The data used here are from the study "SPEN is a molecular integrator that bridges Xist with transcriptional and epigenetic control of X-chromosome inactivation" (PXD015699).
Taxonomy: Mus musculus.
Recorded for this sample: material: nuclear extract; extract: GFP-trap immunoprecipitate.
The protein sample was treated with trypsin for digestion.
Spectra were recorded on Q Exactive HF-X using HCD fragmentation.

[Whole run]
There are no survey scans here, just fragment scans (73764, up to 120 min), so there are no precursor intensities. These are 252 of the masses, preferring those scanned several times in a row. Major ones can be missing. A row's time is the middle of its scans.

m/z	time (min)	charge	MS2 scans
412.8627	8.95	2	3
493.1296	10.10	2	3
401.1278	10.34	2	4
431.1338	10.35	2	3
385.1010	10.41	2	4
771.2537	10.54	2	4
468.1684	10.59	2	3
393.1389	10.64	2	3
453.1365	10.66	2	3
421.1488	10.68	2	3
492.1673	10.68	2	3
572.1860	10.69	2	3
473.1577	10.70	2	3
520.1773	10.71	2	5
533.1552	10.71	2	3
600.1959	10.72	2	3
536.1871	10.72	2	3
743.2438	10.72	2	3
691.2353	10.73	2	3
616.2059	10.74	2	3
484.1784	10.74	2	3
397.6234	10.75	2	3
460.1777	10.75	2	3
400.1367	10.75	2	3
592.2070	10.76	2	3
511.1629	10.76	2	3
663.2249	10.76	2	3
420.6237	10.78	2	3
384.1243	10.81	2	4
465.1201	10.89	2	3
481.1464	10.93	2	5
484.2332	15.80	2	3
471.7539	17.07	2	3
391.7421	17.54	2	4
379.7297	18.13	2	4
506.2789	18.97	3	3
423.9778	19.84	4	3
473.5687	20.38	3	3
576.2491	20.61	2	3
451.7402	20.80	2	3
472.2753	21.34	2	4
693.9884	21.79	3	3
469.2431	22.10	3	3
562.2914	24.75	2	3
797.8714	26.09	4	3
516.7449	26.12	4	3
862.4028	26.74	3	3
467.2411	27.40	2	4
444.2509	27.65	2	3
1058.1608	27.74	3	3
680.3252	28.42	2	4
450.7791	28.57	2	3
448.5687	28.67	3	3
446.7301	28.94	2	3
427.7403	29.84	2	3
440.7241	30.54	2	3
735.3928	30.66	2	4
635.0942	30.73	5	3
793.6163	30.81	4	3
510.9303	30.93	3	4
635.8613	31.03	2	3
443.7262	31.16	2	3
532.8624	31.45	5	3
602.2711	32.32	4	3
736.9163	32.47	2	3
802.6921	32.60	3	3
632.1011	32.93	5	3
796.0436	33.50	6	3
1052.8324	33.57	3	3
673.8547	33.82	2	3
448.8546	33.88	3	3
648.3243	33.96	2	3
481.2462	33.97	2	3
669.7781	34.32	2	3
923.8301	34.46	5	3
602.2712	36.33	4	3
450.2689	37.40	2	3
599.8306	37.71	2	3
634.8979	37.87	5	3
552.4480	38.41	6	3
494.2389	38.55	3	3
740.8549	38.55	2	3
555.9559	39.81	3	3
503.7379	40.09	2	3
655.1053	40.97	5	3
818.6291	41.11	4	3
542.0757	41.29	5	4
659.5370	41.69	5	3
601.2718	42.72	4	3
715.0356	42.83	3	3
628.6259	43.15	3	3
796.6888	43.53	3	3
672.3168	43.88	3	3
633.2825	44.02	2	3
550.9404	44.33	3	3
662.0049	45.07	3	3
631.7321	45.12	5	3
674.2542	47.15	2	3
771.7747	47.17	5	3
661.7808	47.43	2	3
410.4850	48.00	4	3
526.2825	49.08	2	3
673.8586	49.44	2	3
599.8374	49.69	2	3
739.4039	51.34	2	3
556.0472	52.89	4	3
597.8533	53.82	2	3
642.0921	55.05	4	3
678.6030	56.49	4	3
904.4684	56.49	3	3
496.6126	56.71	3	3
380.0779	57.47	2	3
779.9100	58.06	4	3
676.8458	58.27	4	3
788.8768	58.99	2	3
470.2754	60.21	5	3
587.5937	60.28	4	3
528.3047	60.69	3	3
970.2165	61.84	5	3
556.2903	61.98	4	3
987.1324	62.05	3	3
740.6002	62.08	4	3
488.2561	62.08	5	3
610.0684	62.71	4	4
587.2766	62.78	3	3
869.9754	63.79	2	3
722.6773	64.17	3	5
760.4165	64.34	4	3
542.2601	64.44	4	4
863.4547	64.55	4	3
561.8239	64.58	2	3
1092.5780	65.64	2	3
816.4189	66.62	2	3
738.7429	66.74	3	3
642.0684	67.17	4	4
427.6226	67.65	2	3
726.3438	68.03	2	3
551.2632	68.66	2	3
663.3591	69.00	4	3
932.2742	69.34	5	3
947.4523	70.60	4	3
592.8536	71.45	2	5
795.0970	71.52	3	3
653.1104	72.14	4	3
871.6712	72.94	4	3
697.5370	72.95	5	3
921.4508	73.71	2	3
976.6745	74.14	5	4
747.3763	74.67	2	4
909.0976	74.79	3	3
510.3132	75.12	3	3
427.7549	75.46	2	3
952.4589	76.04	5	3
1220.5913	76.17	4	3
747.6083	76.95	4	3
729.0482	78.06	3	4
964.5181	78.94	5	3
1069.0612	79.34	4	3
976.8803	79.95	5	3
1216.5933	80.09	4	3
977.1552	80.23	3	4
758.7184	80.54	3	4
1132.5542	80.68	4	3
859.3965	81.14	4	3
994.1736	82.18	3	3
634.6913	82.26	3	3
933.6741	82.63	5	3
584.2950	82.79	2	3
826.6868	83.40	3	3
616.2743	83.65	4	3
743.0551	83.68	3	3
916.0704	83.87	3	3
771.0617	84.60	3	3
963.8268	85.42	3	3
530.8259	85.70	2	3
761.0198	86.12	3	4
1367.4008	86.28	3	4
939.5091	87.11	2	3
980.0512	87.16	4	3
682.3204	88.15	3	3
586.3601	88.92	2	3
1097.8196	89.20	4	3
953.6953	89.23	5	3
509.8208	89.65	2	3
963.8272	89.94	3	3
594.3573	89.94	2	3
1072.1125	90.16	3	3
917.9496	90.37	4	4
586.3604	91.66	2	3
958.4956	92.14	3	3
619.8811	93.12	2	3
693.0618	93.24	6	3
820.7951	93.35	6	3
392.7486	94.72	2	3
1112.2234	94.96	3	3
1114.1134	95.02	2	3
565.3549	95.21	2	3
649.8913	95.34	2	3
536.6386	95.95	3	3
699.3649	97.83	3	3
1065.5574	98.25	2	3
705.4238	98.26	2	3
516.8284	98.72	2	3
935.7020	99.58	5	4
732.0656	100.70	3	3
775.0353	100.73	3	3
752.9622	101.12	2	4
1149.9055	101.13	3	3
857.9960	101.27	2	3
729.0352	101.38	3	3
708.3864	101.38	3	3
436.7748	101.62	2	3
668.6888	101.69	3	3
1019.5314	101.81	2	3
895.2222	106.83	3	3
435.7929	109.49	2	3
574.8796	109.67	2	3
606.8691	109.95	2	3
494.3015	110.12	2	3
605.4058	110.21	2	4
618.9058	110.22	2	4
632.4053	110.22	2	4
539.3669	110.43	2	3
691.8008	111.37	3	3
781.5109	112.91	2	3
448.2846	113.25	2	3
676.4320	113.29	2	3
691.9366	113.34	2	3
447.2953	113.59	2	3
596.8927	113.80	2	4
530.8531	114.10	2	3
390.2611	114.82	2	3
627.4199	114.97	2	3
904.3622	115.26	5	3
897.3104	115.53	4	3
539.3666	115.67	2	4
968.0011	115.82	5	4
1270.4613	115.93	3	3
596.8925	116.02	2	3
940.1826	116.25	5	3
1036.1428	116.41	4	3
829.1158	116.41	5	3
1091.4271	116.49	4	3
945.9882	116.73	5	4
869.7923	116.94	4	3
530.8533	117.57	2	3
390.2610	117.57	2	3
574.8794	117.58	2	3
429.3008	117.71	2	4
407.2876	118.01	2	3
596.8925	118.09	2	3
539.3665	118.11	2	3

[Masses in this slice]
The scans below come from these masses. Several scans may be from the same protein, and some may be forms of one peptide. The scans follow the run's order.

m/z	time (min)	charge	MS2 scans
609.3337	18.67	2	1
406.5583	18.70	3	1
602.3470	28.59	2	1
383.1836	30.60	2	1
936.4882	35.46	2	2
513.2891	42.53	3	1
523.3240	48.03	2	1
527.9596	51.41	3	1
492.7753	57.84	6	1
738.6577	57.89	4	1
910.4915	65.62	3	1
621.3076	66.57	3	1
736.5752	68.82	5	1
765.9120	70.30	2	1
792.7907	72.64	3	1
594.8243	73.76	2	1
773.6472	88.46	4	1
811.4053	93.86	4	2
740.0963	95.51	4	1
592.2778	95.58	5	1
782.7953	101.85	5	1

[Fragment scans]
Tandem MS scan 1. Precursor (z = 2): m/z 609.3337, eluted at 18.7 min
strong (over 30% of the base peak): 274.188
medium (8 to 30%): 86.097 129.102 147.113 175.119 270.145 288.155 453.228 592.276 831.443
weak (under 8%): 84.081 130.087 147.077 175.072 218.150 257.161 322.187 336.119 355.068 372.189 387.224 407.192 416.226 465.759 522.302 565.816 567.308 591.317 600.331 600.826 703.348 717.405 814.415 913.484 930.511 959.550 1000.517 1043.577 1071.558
Ranking:
  SSLVNNRTQAK [99%]
Source protein: Ribonuclease 3 (Drosha, Q5HZJ0)
Fragment matches: 84.08 [Imm-K-NH3], 86.10 [Imm-L/I], 129.10 [y1-H2O], 130.09 [y1-NH3], 147.08 [a2], 147.11 [y1], 175.07 [b2], 218.15 [y2], 270.15 [b3-H2O], 288.16 [b3], 387.22 [b4], 416.23 [y7++], 465.76 [y8++], 522.30 [y9++], 565.82 [y10++], 600.33 [prec-H2O++], 600.83 [prec-NH3++], 717.41 [y6], 814.42 [y7-NH3], 831.44 [y7], 913.48 [y8-NH3], 930.51 [y8], 1000.52 [b9], 1071.56 [b10]

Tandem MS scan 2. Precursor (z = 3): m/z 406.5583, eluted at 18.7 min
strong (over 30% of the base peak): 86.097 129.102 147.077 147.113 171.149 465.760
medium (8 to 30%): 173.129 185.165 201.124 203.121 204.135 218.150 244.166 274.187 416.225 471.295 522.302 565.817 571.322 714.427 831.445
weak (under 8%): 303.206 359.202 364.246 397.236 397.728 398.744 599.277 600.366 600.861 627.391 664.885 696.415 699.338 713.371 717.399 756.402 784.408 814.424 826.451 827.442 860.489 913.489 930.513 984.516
The same neutral mass as scan 1, at another charge and at about the same time. Shared peaks include scan 1's y2, y6, y7, y7++, y8, y8++, y9++ and y10++.
Ranking:
  SSLVNNRTQAK [99%]
Source protein: Ribonuclease 3 (Drosha, Q5HZJ0)
Fragment matches: 86.10 [Imm-L/I], 129.10 [y1-H2O], 147.08 [a2], 147.11 [y1], 201.12 [y2-NH3], 218.15 [y2], 359.20 [y6++], 416.23 [y7++], 465.76 [y8++], 522.30 [y9++], 565.82 [y10++], 717.40 [y6], 814.42 [y7-NH3], 831.45 [y7], 913.49 [y8-NH3], 930.51 [y8]

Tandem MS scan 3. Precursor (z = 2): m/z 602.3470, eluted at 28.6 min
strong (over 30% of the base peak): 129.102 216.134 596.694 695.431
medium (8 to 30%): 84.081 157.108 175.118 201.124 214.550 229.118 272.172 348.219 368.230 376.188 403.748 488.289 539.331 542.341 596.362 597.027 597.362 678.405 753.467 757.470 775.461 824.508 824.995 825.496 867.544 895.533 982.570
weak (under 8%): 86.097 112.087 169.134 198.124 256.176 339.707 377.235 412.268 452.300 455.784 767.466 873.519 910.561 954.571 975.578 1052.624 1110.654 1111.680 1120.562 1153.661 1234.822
Ranking: no confident match
A peptide near this m/z would explain some peaks: RVPVTVTAASKPGLRPR [z=3] - 175.12 [y1], 256.18 [b2], 272.17 [y2], 452.30 [b4], 695.43 [y6], 753.47 [b7], 895.53 [b9], 910.56 [y8], 982.57 [b10]

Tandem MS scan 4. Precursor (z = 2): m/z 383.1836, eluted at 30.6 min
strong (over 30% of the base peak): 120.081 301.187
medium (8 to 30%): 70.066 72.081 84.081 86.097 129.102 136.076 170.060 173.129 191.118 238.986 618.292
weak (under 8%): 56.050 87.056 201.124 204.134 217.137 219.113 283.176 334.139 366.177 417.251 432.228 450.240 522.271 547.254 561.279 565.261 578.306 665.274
Ranking:
  FADMPGK [99%]
Source protein: WW domain-binding protein 11 (Wbp11, Q923D5)
Fragment matches: 70.07 [Imm-P], 84.08 [Imm-K-NH3], 120.08 [Imm-F], 129.10 [y1-H2O], 191.12 [a2], 204.13 [y2], 219.11 [b2], 283.18 [y3-H2O], 301.19 [y3], 334.14 [b3], 432.23 [y4], 547.25 [y5], 618.29 [y6]

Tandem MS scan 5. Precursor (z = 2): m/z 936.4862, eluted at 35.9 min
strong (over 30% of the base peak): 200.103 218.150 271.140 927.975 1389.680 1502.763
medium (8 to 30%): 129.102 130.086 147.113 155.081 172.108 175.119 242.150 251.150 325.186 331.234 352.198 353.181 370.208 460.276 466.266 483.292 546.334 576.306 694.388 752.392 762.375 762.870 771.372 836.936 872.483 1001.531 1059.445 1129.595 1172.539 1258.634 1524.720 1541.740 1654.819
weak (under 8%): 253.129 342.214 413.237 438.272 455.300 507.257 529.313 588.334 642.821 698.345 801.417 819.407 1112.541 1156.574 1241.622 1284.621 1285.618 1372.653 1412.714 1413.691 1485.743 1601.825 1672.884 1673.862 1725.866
Ranking:
  QAAVLMEQERQQEIAK [99%]
Source protein: Splicing factor 3B subunit 2 (Sf3b2, Q3UJB0)
Fragment matches: 129.10 [y1-H2O], 130.09 [y1-NH3], 147.11 [y1], 172.11 [a2], 200.10 [b2], 218.15 [y2], 242.15 [AAV internal], 253.13 [b3-H2O], 271.14 [b3], 331.23 [y3], 342.21 [a4], 352.20 [b4-H2O], 353.18 [b4-NH3], 370.21 [b4], 455.30 [a5], 460.28 [y4], 466.27 [b5-NH3], 483.29 [b5], 588.33 [y5], 642.82 [b11++], 771.37 [b13++], 801.42 [y13++], 819.41 [b14-NH3++], 836.94 [y14++], 927.98 [prec-NH3++], 1001.53 [y8], 1129.60 [y9], 1156.57 [b10], 1241.62 [y10-NH3], 1258.63 [y10], 1372.65 [y11-NH3], 1389.68 [y11], 1485.74 [y12-NH3], 1502.76 [y12], 1524.72 [b13-NH3], 1541.74 [b13], 1601.83 [y13], 1654.82 [b14], 1725.87 [b15]

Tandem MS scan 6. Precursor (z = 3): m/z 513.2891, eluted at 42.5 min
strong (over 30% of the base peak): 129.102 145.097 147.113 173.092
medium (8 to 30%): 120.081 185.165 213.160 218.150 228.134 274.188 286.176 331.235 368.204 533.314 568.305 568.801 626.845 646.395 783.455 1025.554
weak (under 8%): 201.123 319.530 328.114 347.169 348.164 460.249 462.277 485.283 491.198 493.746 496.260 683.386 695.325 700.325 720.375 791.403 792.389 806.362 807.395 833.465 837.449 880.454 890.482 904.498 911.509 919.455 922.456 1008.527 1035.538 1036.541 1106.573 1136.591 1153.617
Ranking:
  TAIVQNQHLAMLAK [99%]
Source protein: Ribonuclease 3 (Drosha, Q5HZJ0)
Fragment matches: 129.10 [y1-H2O], 145.10 [a2], 147.11 [y1], 173.09 [b2], 185.17 [IV-CO internal], 201.12 [y2-NH3], 213.16 [IV internal], 218.15 [y2], 228.13 [VQ internal], 286.18 [b3], 331.24 [y3], 462.28 [y4], 533.31 [y5], 568.80 [y10-NH3++], 626.85 [y11++], 646.40 [y6], 683.39 [y12++], 783.46 [y7], 911.51 [y8], 1008.53 [y9-NH3], 1025.55 [y9], 1136.59 [y10-NH3], 1153.62 [y10]

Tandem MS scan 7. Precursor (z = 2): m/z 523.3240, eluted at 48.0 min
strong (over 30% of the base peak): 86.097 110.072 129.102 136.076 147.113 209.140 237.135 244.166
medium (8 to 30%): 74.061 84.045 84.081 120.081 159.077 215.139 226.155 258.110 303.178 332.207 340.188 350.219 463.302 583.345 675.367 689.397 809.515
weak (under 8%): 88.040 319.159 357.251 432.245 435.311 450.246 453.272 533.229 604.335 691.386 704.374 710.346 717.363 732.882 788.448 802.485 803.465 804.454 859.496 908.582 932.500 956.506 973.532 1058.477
Ranking:
  HVLLPELPK [75%]
Fragment matches: 84.05 [Imm-E-H2O], 84.08 [Imm-K-NH3], 86.10 [Imm-L/I], 110.07 [Imm-H], 129.10 [y1-H2O], 147.11 [y1], 209.14 [a2], 226.16 [y2-H2O], 237.14 [b2], 244.17 [y2], 332.21 [b3-H2O], 340.19 [LPE internal], 350.22 [b3], 357.25 [y3], 435.31 [a4], 453.27 [LLPE internal], 463.30 [b4], 583.35 [y5], 689.40 [b6], 802.49 [b7], 809.52 [y7], 908.58 [y8]

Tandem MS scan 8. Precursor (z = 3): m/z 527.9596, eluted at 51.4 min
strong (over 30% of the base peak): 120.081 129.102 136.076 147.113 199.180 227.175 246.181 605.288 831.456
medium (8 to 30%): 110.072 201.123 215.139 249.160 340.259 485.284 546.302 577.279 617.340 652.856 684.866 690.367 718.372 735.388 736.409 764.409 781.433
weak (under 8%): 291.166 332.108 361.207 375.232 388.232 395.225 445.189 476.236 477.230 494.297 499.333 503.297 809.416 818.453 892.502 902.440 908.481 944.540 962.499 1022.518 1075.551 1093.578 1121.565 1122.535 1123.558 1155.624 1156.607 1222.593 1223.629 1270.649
Ranking:
  RIFEAFKLTDDVK [99%]
Source protein: Splicing factor 3B subunit 2 (Sf3b2, Q3UJB0)
Fragment matches: 120.08 [Imm-F], 129.10 [y1-H2O], 147.11 [y1], 246.18 [y2], 332.11 [TDD internal], 361.21 [y3], 445.19 [LTDD internal], 476.24 [y4], 494.30 [b8-H2O++], 503.30 [b8++], 546.30 [b4], 577.28 [y5], 617.34 [b5], 690.37 [y6], 736.41 [a6], 764.41 [b6], 892.50 [b7]

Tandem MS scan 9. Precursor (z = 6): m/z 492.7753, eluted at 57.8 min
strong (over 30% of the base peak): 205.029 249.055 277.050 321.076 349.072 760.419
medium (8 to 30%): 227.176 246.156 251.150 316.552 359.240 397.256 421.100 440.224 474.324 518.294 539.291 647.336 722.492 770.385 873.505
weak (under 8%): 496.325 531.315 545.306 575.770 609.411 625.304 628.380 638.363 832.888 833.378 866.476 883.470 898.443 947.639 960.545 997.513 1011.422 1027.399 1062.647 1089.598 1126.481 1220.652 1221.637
Ranking:
  QLVARPDVVEMHDVTAQDPKLLVHLK [60%]
Source protein: Splicing factor 3B subunit 2 (Sf3b2, Q3UJB0), if the peptide is right
Fragment matches: 316.55 [y8+++], 397.26 [y3], 474.32 [y8++], 496.33 [y4], 545.31 [b10-H2O++], 609.41 [y5], 722.49 [y6], 947.64 [y8], 1089.60 [b10-H2O], 1220.65 [b11-H2O], 1221.64 [b11-NH3]

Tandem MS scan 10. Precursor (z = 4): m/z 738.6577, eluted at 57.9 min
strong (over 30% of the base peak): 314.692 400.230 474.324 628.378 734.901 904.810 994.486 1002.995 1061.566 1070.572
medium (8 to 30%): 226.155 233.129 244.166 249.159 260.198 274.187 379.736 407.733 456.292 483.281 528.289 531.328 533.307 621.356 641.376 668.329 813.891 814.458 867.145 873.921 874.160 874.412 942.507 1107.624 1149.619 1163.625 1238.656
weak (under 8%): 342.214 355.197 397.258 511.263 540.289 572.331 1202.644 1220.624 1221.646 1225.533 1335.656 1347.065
Ranking:
  QLVARPDVVEMHDVTAQDPKLLVHLK [60%]
Source protein: Splicing factor 3B subunit 2 (Sf3b2, Q3UJB0), if the peptide is right
Fragment matches: 260.20 [y2], 397.26 [y3], 474.32 [y8++], 994.49 [b18-NH3++], 1003.00 [b18++], 1107.62 [b10], 1238.66 [b11]

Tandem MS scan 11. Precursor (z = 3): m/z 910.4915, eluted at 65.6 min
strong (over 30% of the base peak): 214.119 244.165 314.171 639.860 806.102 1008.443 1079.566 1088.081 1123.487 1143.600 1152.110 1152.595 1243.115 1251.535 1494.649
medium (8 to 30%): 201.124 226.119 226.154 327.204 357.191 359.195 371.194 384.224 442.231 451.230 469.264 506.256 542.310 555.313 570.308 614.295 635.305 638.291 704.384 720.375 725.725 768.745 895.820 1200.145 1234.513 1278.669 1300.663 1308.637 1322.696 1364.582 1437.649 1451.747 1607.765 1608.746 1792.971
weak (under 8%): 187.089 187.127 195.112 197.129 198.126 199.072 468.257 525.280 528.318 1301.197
Ranking:
  LAEIGAPIQGSREELVERLQTYTR [90%]
Source protein: Splicing factor 3B subunit 2 (Sf3b2, Q3UJB0)
Fragment matches: 226.12 [GAP internal], 314.17 [b3], 371.19 [AEIG internal], 469.26 [y7++], 555.31 [b6], 639.86 [y10++], 704.38 [y11++], 806.10 [y21+++], 1079.57 [y18-NH3++], 1088.08 [y18++], 1143.60 [y20-NH3++], 1152.11 [y20++], 1200.15 [y21-NH3++], 1322.70 [b13], 1451.75 [b14]

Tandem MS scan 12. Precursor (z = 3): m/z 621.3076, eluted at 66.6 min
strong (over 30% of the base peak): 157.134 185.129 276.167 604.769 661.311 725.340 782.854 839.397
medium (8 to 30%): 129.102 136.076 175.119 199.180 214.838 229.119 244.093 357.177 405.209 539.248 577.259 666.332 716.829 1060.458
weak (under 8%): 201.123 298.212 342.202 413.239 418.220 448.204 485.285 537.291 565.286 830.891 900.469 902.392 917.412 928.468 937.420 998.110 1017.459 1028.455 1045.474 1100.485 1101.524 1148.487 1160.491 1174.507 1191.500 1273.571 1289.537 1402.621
Ranking:
  ALLDQLMGTARDGDETR [99%]
Source protein: Putative RNA-binding protein Luc7-like 1 (Luc7l, Q9CYI4)
Fragment matches: 157.13 [a2], 175.12 [y1], 185.13 [b2], 201.12 [LD-CO internal], 229.12 [LD internal], 244.09 [DQ internal], 276.17 [y2], 298.21 [b3], 342.20 [LLD internal], 357.18 [LDQ internal], 405.21 [y3], 413.24 [b4], 539.25 [y10++], 577.26 [y5], 604.77 [y11++], 661.31 [y12++], 716.83 [y13-NH3++], 725.34 [y13++], 782.85 [y14++], 839.40 [y15++], 902.39 [y8-NH3], 1060.46 [y10-NH3], 1191.50 [y11-NH3]

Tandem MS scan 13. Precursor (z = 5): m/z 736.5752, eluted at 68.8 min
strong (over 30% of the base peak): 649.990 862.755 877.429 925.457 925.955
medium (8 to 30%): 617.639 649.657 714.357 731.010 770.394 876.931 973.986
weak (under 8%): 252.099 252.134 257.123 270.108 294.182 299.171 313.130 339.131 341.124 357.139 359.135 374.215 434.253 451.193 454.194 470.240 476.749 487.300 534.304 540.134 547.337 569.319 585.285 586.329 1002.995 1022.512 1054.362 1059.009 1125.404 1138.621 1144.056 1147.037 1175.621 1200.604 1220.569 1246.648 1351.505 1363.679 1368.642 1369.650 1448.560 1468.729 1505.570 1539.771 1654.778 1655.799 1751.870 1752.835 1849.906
Ranking:
  [Acetyl]-AAEHPEPPKGELQLPPPPPPGHYGAWAAQELQAR [60%]
Source protein: Splicing factor 3B subunit 2 (Sf3b2, Q3UJB0), if the peptide is right
Fragment matches: 374.22 [y3], 451.19 [b4], 487.30 [y4], 770.39 [b14++], 1200.60 [y11], 1363.68 [y12], 1539.77 [b14], 1751.87 [y16]
Probably co-isolated: DSGPPPSTVSEAEFEEIMKR [z=3] - 357.14 [b4], 434.25 [y3], 454.19 [b5], 547.34 [y4], 1368.64 [y11], 1655.80 [y14], 1849.91 [y16]

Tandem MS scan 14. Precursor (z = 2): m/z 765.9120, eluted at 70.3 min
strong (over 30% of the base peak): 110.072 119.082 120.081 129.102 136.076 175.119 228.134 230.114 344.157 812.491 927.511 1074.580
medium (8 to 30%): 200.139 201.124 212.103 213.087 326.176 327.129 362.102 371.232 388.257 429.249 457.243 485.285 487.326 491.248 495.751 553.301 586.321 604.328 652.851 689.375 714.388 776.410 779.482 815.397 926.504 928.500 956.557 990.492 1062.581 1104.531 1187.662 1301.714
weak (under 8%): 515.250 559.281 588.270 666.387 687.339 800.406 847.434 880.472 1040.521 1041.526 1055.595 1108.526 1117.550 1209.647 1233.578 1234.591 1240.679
Ranking:
  TQNLFDPEVVQIK [99%]
Source protein: MAP3K12-binding inhibitory protein 1 (Mbip, Q99LQ1)
Fragment matches: 120.08 [Imm-F], 129.10 [y1-H2O], 212.10 [b2-H2O], 213.09 [b2-NH3], 230.11 [b2], 327.13 [b3-NH3], 344.16 [b3], 371.23 [y3-NH3], 388.26 [y3], 429.25 [a4], 457.24 [b4], 487.33 [y4], 553.30 [PEVVQ internal], 666.39 [PEVVQI internal], 812.49 [y7], 927.51 [y8], 1074.58 [y9], 1187.66 [y10], 1301.71 [y11]

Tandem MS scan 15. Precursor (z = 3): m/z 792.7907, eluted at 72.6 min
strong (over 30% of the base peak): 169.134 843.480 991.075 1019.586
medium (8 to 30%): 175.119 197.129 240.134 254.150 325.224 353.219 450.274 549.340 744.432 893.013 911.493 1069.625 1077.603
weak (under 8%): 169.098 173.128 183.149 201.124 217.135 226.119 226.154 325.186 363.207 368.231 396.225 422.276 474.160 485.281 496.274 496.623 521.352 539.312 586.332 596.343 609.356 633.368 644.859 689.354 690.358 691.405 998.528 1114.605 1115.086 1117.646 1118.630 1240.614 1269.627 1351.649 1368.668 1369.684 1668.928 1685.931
Ranking:
  AAPVGPVVPTPTVLPMGAPVPRPR [90%]
Source protein: Splicing factor 3B subunit 2 (Sf3b2, Q3UJB0)
Fragment matches: 169.10 [AP internal], 169.13 [PV-CO internal], 173.13 [TV-CO internal], 175.12 [y1], 197.13 [PV internal], 201.12 [TV internal], 226.12 [GAP internal], 240.13 [b3], 254.15 [PVG internal], 325.19 [APVG internal], 353.22 [VGPV internal], 368.23 [a5], 396.23 [b5], 450.27 [PVGPV internal], 496.27 [PTPTV internal], 549.34 [PVGPVV internal], 744.43 [y14++], 843.48 [y16++], 893.01 [y17++], 991.08 [y19++], 1019.59 [y20++], 1077.60 [y10], 1117.65 [y22++], 1668.93 [y16-NH3]

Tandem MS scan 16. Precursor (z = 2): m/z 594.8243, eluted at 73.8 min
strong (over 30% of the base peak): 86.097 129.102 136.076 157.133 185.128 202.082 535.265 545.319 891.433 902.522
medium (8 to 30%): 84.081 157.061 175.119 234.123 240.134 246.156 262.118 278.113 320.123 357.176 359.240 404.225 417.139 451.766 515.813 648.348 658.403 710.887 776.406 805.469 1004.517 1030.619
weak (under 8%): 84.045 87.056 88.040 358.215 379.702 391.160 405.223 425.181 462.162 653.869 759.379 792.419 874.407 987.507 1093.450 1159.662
Ranking:
  ALLDQLMGTAR [99%]
Source protein: Putative RNA-binding protein Luc7-like 1 (Luc7l, Q9CYI4)
Fragment matches: 84.05 [Imm-Q-NH3], 86.10 [Imm-L/I], 88.04 [Imm-D], 157.13 [a2], 175.12 [y1], 185.13 [b2], 246.16 [y2], 357.18 [LDQ internal], 379.70 [y7-H2O++], 404.23 [y4], 535.27 [y5], 648.35 [y6], 759.38 [y7-NH3], 776.41 [y7], 874.41 [y8-NH3], 891.43 [y8], 1004.52 [y9]

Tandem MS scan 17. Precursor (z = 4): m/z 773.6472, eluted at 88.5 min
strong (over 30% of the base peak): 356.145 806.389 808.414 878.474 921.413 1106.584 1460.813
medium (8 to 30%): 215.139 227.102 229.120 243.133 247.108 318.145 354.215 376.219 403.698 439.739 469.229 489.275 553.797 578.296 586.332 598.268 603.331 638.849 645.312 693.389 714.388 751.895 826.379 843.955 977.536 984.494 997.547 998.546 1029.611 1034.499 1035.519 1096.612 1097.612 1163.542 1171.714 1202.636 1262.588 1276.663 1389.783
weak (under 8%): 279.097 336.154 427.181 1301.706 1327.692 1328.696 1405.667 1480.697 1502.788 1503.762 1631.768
Ranking:
  KGPAPELQGVEVALAPEELELDPMAMTQK [99%]
Source protein: Splicing factor 3B subunit 2 (Sf3b2, Q3UJB0)
Fragment matches: 215.14 [EL-CO internal], 227.10 [PE internal], 229.12 [VE internal], 243.13 [EL internal], 354.22 [b4], 356.15 [PEE internal], 376.22 [y3], 403.70 [y7++], 427.18 [APEE internal], 439.74 [b9++], 469.23 [PEEL internal], 489.28 [b10++], 553.80 [b11++], 578.30 [y5], 598.27 [PEELE internal], 603.33 [b12++], 638.85 [b13++], 693.39 [b7], 806.39 [y7], 843.96 [b17++], 878.47 [b9], 921.41 [y8], 977.54 [b10], 984.49 [y18-H2O++], 1034.50 [y9], 1106.58 [b11], 1163.54 [y10], 1389.78 [b14], 1405.67 [y12], 1460.81 [b15], 1631.77 [y14]

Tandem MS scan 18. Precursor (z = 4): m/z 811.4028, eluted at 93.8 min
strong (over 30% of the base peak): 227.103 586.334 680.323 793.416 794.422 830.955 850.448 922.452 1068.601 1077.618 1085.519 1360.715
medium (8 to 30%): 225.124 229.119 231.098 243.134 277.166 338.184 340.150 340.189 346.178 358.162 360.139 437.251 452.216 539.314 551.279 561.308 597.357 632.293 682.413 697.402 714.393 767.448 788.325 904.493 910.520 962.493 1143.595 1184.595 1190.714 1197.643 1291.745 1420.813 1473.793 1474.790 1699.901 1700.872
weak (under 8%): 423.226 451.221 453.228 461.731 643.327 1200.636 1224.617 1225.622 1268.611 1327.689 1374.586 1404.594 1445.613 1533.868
Ranking:
  PPAADVEIEYVTEEPEIYEPNFIFFKR [99%]
Source protein: Splicing factor 3B subunit 2 (Sf3b2, Q3UJB0)
Fragment matches: 340.19 [PEI internal], 360.14 [TEE internal], 452.22 [b5], 551.28 [b6], 597.36 [y4], 632.29 [PEIYE internal], 680.32 [b7], 793.42 [b8], 850.45 [y13++], 922.45 [b9], 1068.60 [y8], 1085.52 [b10], 1184.60 [b11], 1197.64 [y9], 1225.62 [y19++], 1360.72 [y10], 1473.79 [y11], 1474.79 [y11 iso1], 1699.90 [y13]

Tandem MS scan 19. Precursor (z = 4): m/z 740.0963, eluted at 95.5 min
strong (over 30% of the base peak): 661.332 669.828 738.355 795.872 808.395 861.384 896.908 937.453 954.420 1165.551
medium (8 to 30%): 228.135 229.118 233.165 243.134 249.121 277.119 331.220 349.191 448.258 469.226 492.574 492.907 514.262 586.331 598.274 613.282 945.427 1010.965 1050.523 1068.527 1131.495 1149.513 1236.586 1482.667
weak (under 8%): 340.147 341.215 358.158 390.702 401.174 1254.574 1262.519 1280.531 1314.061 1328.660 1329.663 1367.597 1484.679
Ranking:
  ERDLFFELDAMDHLESFIAECDRR [99%]
Source protein: Putative RNA-binding protein Luc7-like 1 (Luc7l, Q9CYI4)
Fragment matches: 229.12 [DL internal], 243.13 [EL internal], 249.12 [b4-NH3++], 277.12 [FE internal], 331.22 [y2], 340.15 [ELD-H2O internal], 358.16 [ELD internal], 401.17 [b3], 469.23 [b7++], 492.57 [y12+++], 492.91 [y12+++ iso1], 514.26 [b4], 598.27 [y15+++], 613.28 [y10++], 661.33 [b5], 669.83 [y11++], 738.36 [y12++], 795.87 [y13++], 808.40 [b6], 861.38 [y14++], 896.91 [y15++], 937.45 [b7], 945.43 [y16-H2O++], 954.42 [y16++], 1010.97 [y17++], 1050.52 [b8], 1165.55 [b9], 1236.59 [b10], 1314.06 [b22++], 1482.67 [b12]

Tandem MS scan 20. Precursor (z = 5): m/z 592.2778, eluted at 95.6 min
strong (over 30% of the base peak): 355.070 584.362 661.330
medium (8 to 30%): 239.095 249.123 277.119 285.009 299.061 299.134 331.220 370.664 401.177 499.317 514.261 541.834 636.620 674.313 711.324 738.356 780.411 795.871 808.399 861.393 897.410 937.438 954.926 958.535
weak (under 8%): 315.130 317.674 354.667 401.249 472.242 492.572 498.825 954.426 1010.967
The same neutral mass as scan 19, in a different charge state and at about the same time. Recurring here: that scan's b7, y2, y12++, y12+++, y13++, y14++, y16++ and y17++.
Ranking:
  ERDLFFELDAMDHLESFIAECDRR [90%]
Source protein: Putative RNA-binding protein Luc7-like 1 (Luc7l, Q9CYI4)
Fragment matches: 249.12 [b4-NH3++], 277.12 [FE internal], 331.22 [y2], 401.18 [b3], 492.57 [y12+++], 514.26 [b4], 636.62 [y16+++], 661.33 [b5], 674.31 [y17+++], 738.36 [y12++], 795.87 [y13++], 808.40 [b6], 861.39 [y14++], 937.44 [b7], 954.43 [y16++], 954.93 [y16++ iso1], 1010.97 [y17++]

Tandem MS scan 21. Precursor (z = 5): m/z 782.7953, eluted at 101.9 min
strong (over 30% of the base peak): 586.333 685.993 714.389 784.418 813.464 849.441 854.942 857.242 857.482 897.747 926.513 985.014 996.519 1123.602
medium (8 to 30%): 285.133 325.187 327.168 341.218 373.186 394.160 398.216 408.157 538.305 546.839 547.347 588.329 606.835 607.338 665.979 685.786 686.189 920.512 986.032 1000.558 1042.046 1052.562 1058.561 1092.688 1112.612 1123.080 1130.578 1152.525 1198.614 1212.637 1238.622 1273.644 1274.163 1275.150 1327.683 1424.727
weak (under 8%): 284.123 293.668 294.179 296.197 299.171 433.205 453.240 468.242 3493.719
Ranking:
  MEFLGDSIMQLVATEYLFIHFPDHHEGHLTLLR [90%]
Source protein: Ribonuclease 3 (Drosha, Q5HZJ0)
Fragment matches: 341.22 [QLV internal], 394.16 [TEY internal], 398.22 [FIH internal], 408.16 [b3], 538.31 [y9++], 606.84 [y10++], 607.34 [y10++ iso1], 849.44 [y21+++], 854.94 [y14++], 985.01 [y16++], 1058.56 [y9-NH3], 1123.08 [y18++], 1130.58 [y29+++], 1152.53 [b10], 1212.64 [y10], 1273.64 [y21++], 1327.68 [y11], 1424.73 [y12]

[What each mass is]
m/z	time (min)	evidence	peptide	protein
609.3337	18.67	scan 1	SSLVNNRTQAK	Drosha
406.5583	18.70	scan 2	SSLVNNRTQAK	Drosha
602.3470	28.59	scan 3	unknown	-
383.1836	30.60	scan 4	FADMPGK	Wbp11
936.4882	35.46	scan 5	QAAVLMEQERQQEIAK	Sf3b2
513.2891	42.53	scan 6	TAIVQNQHLAMLAK	Drosha
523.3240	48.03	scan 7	HVLLPELPK (uncertain)	-
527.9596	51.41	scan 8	RIFEAFKLTDDVK	Sf3b2
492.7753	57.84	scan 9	QLVARPDVVEMHDVTAQDPKLLVHLK (uncertain)	Sf3b2, if the peptide is right
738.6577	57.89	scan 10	QLVARPDVVEMHDVTAQDPKLLVHLK (uncertain)	Sf3b2, if the peptide is right
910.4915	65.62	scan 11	LAEIGAPIQGSREELVERLQTYTR	Sf3b2
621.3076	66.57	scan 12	ALLDQLMGTARDGDETR	Luc7l
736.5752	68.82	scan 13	[Acetyl]-AAEHPEPPKGELQLPPPPPPGHYGAWAAQELQAR (uncertain)	Sf3b2, if the peptide is right
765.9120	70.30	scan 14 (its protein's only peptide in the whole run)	TQNLFDPEVVQIK	Mbip (rests on one peptide)
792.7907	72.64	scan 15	AAPVGPVVPTPTVLPMGAPVPRPR	Sf3b2
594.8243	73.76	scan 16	ALLDQLMGTAR	Luc7l
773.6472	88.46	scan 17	KGPAPELQGVEVALAPEELELDPMAMTQK	Sf3b2
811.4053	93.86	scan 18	PPAADVEIEYVTEEPEIYEPNFIFFKR	Sf3b2
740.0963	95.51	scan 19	ERDLFFELDAMDHLESFIAECDRR	Luc7l
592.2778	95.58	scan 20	ERDLFFELDAMDHLESFIAECDRR	Luc7l
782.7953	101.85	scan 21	MEFLGDSIMQLVATEYLFIHFPDHHEGHLTLLR	Drosha

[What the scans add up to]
- Scans 1, 2, 6 and 21: 3 peptides of Ribonuclease 3 (Drosha, Q5HZJ0). These scans cover residues 1000-1013 and 1145-1188 of its 1373 residues.
- Scans 5, 8, 11, 15, 17 and 18: 6 peptides of Splicing factor 3B subunit 2 (Sf3b2, Q3UJB0). These scans cover residues 36-59, 166-181, 207-230, 345-383 and 798-826 of its 878 residues. Scans 9, 10 and 13 may belong here too.
- Scans 12, 16, 19 and 20: 3 peptides of Putative RNA-binding protein Luc7-like 1 (Luc7l, Q9CYI4). These scans cover residues 9-25 and 77-100 of its 371 residues.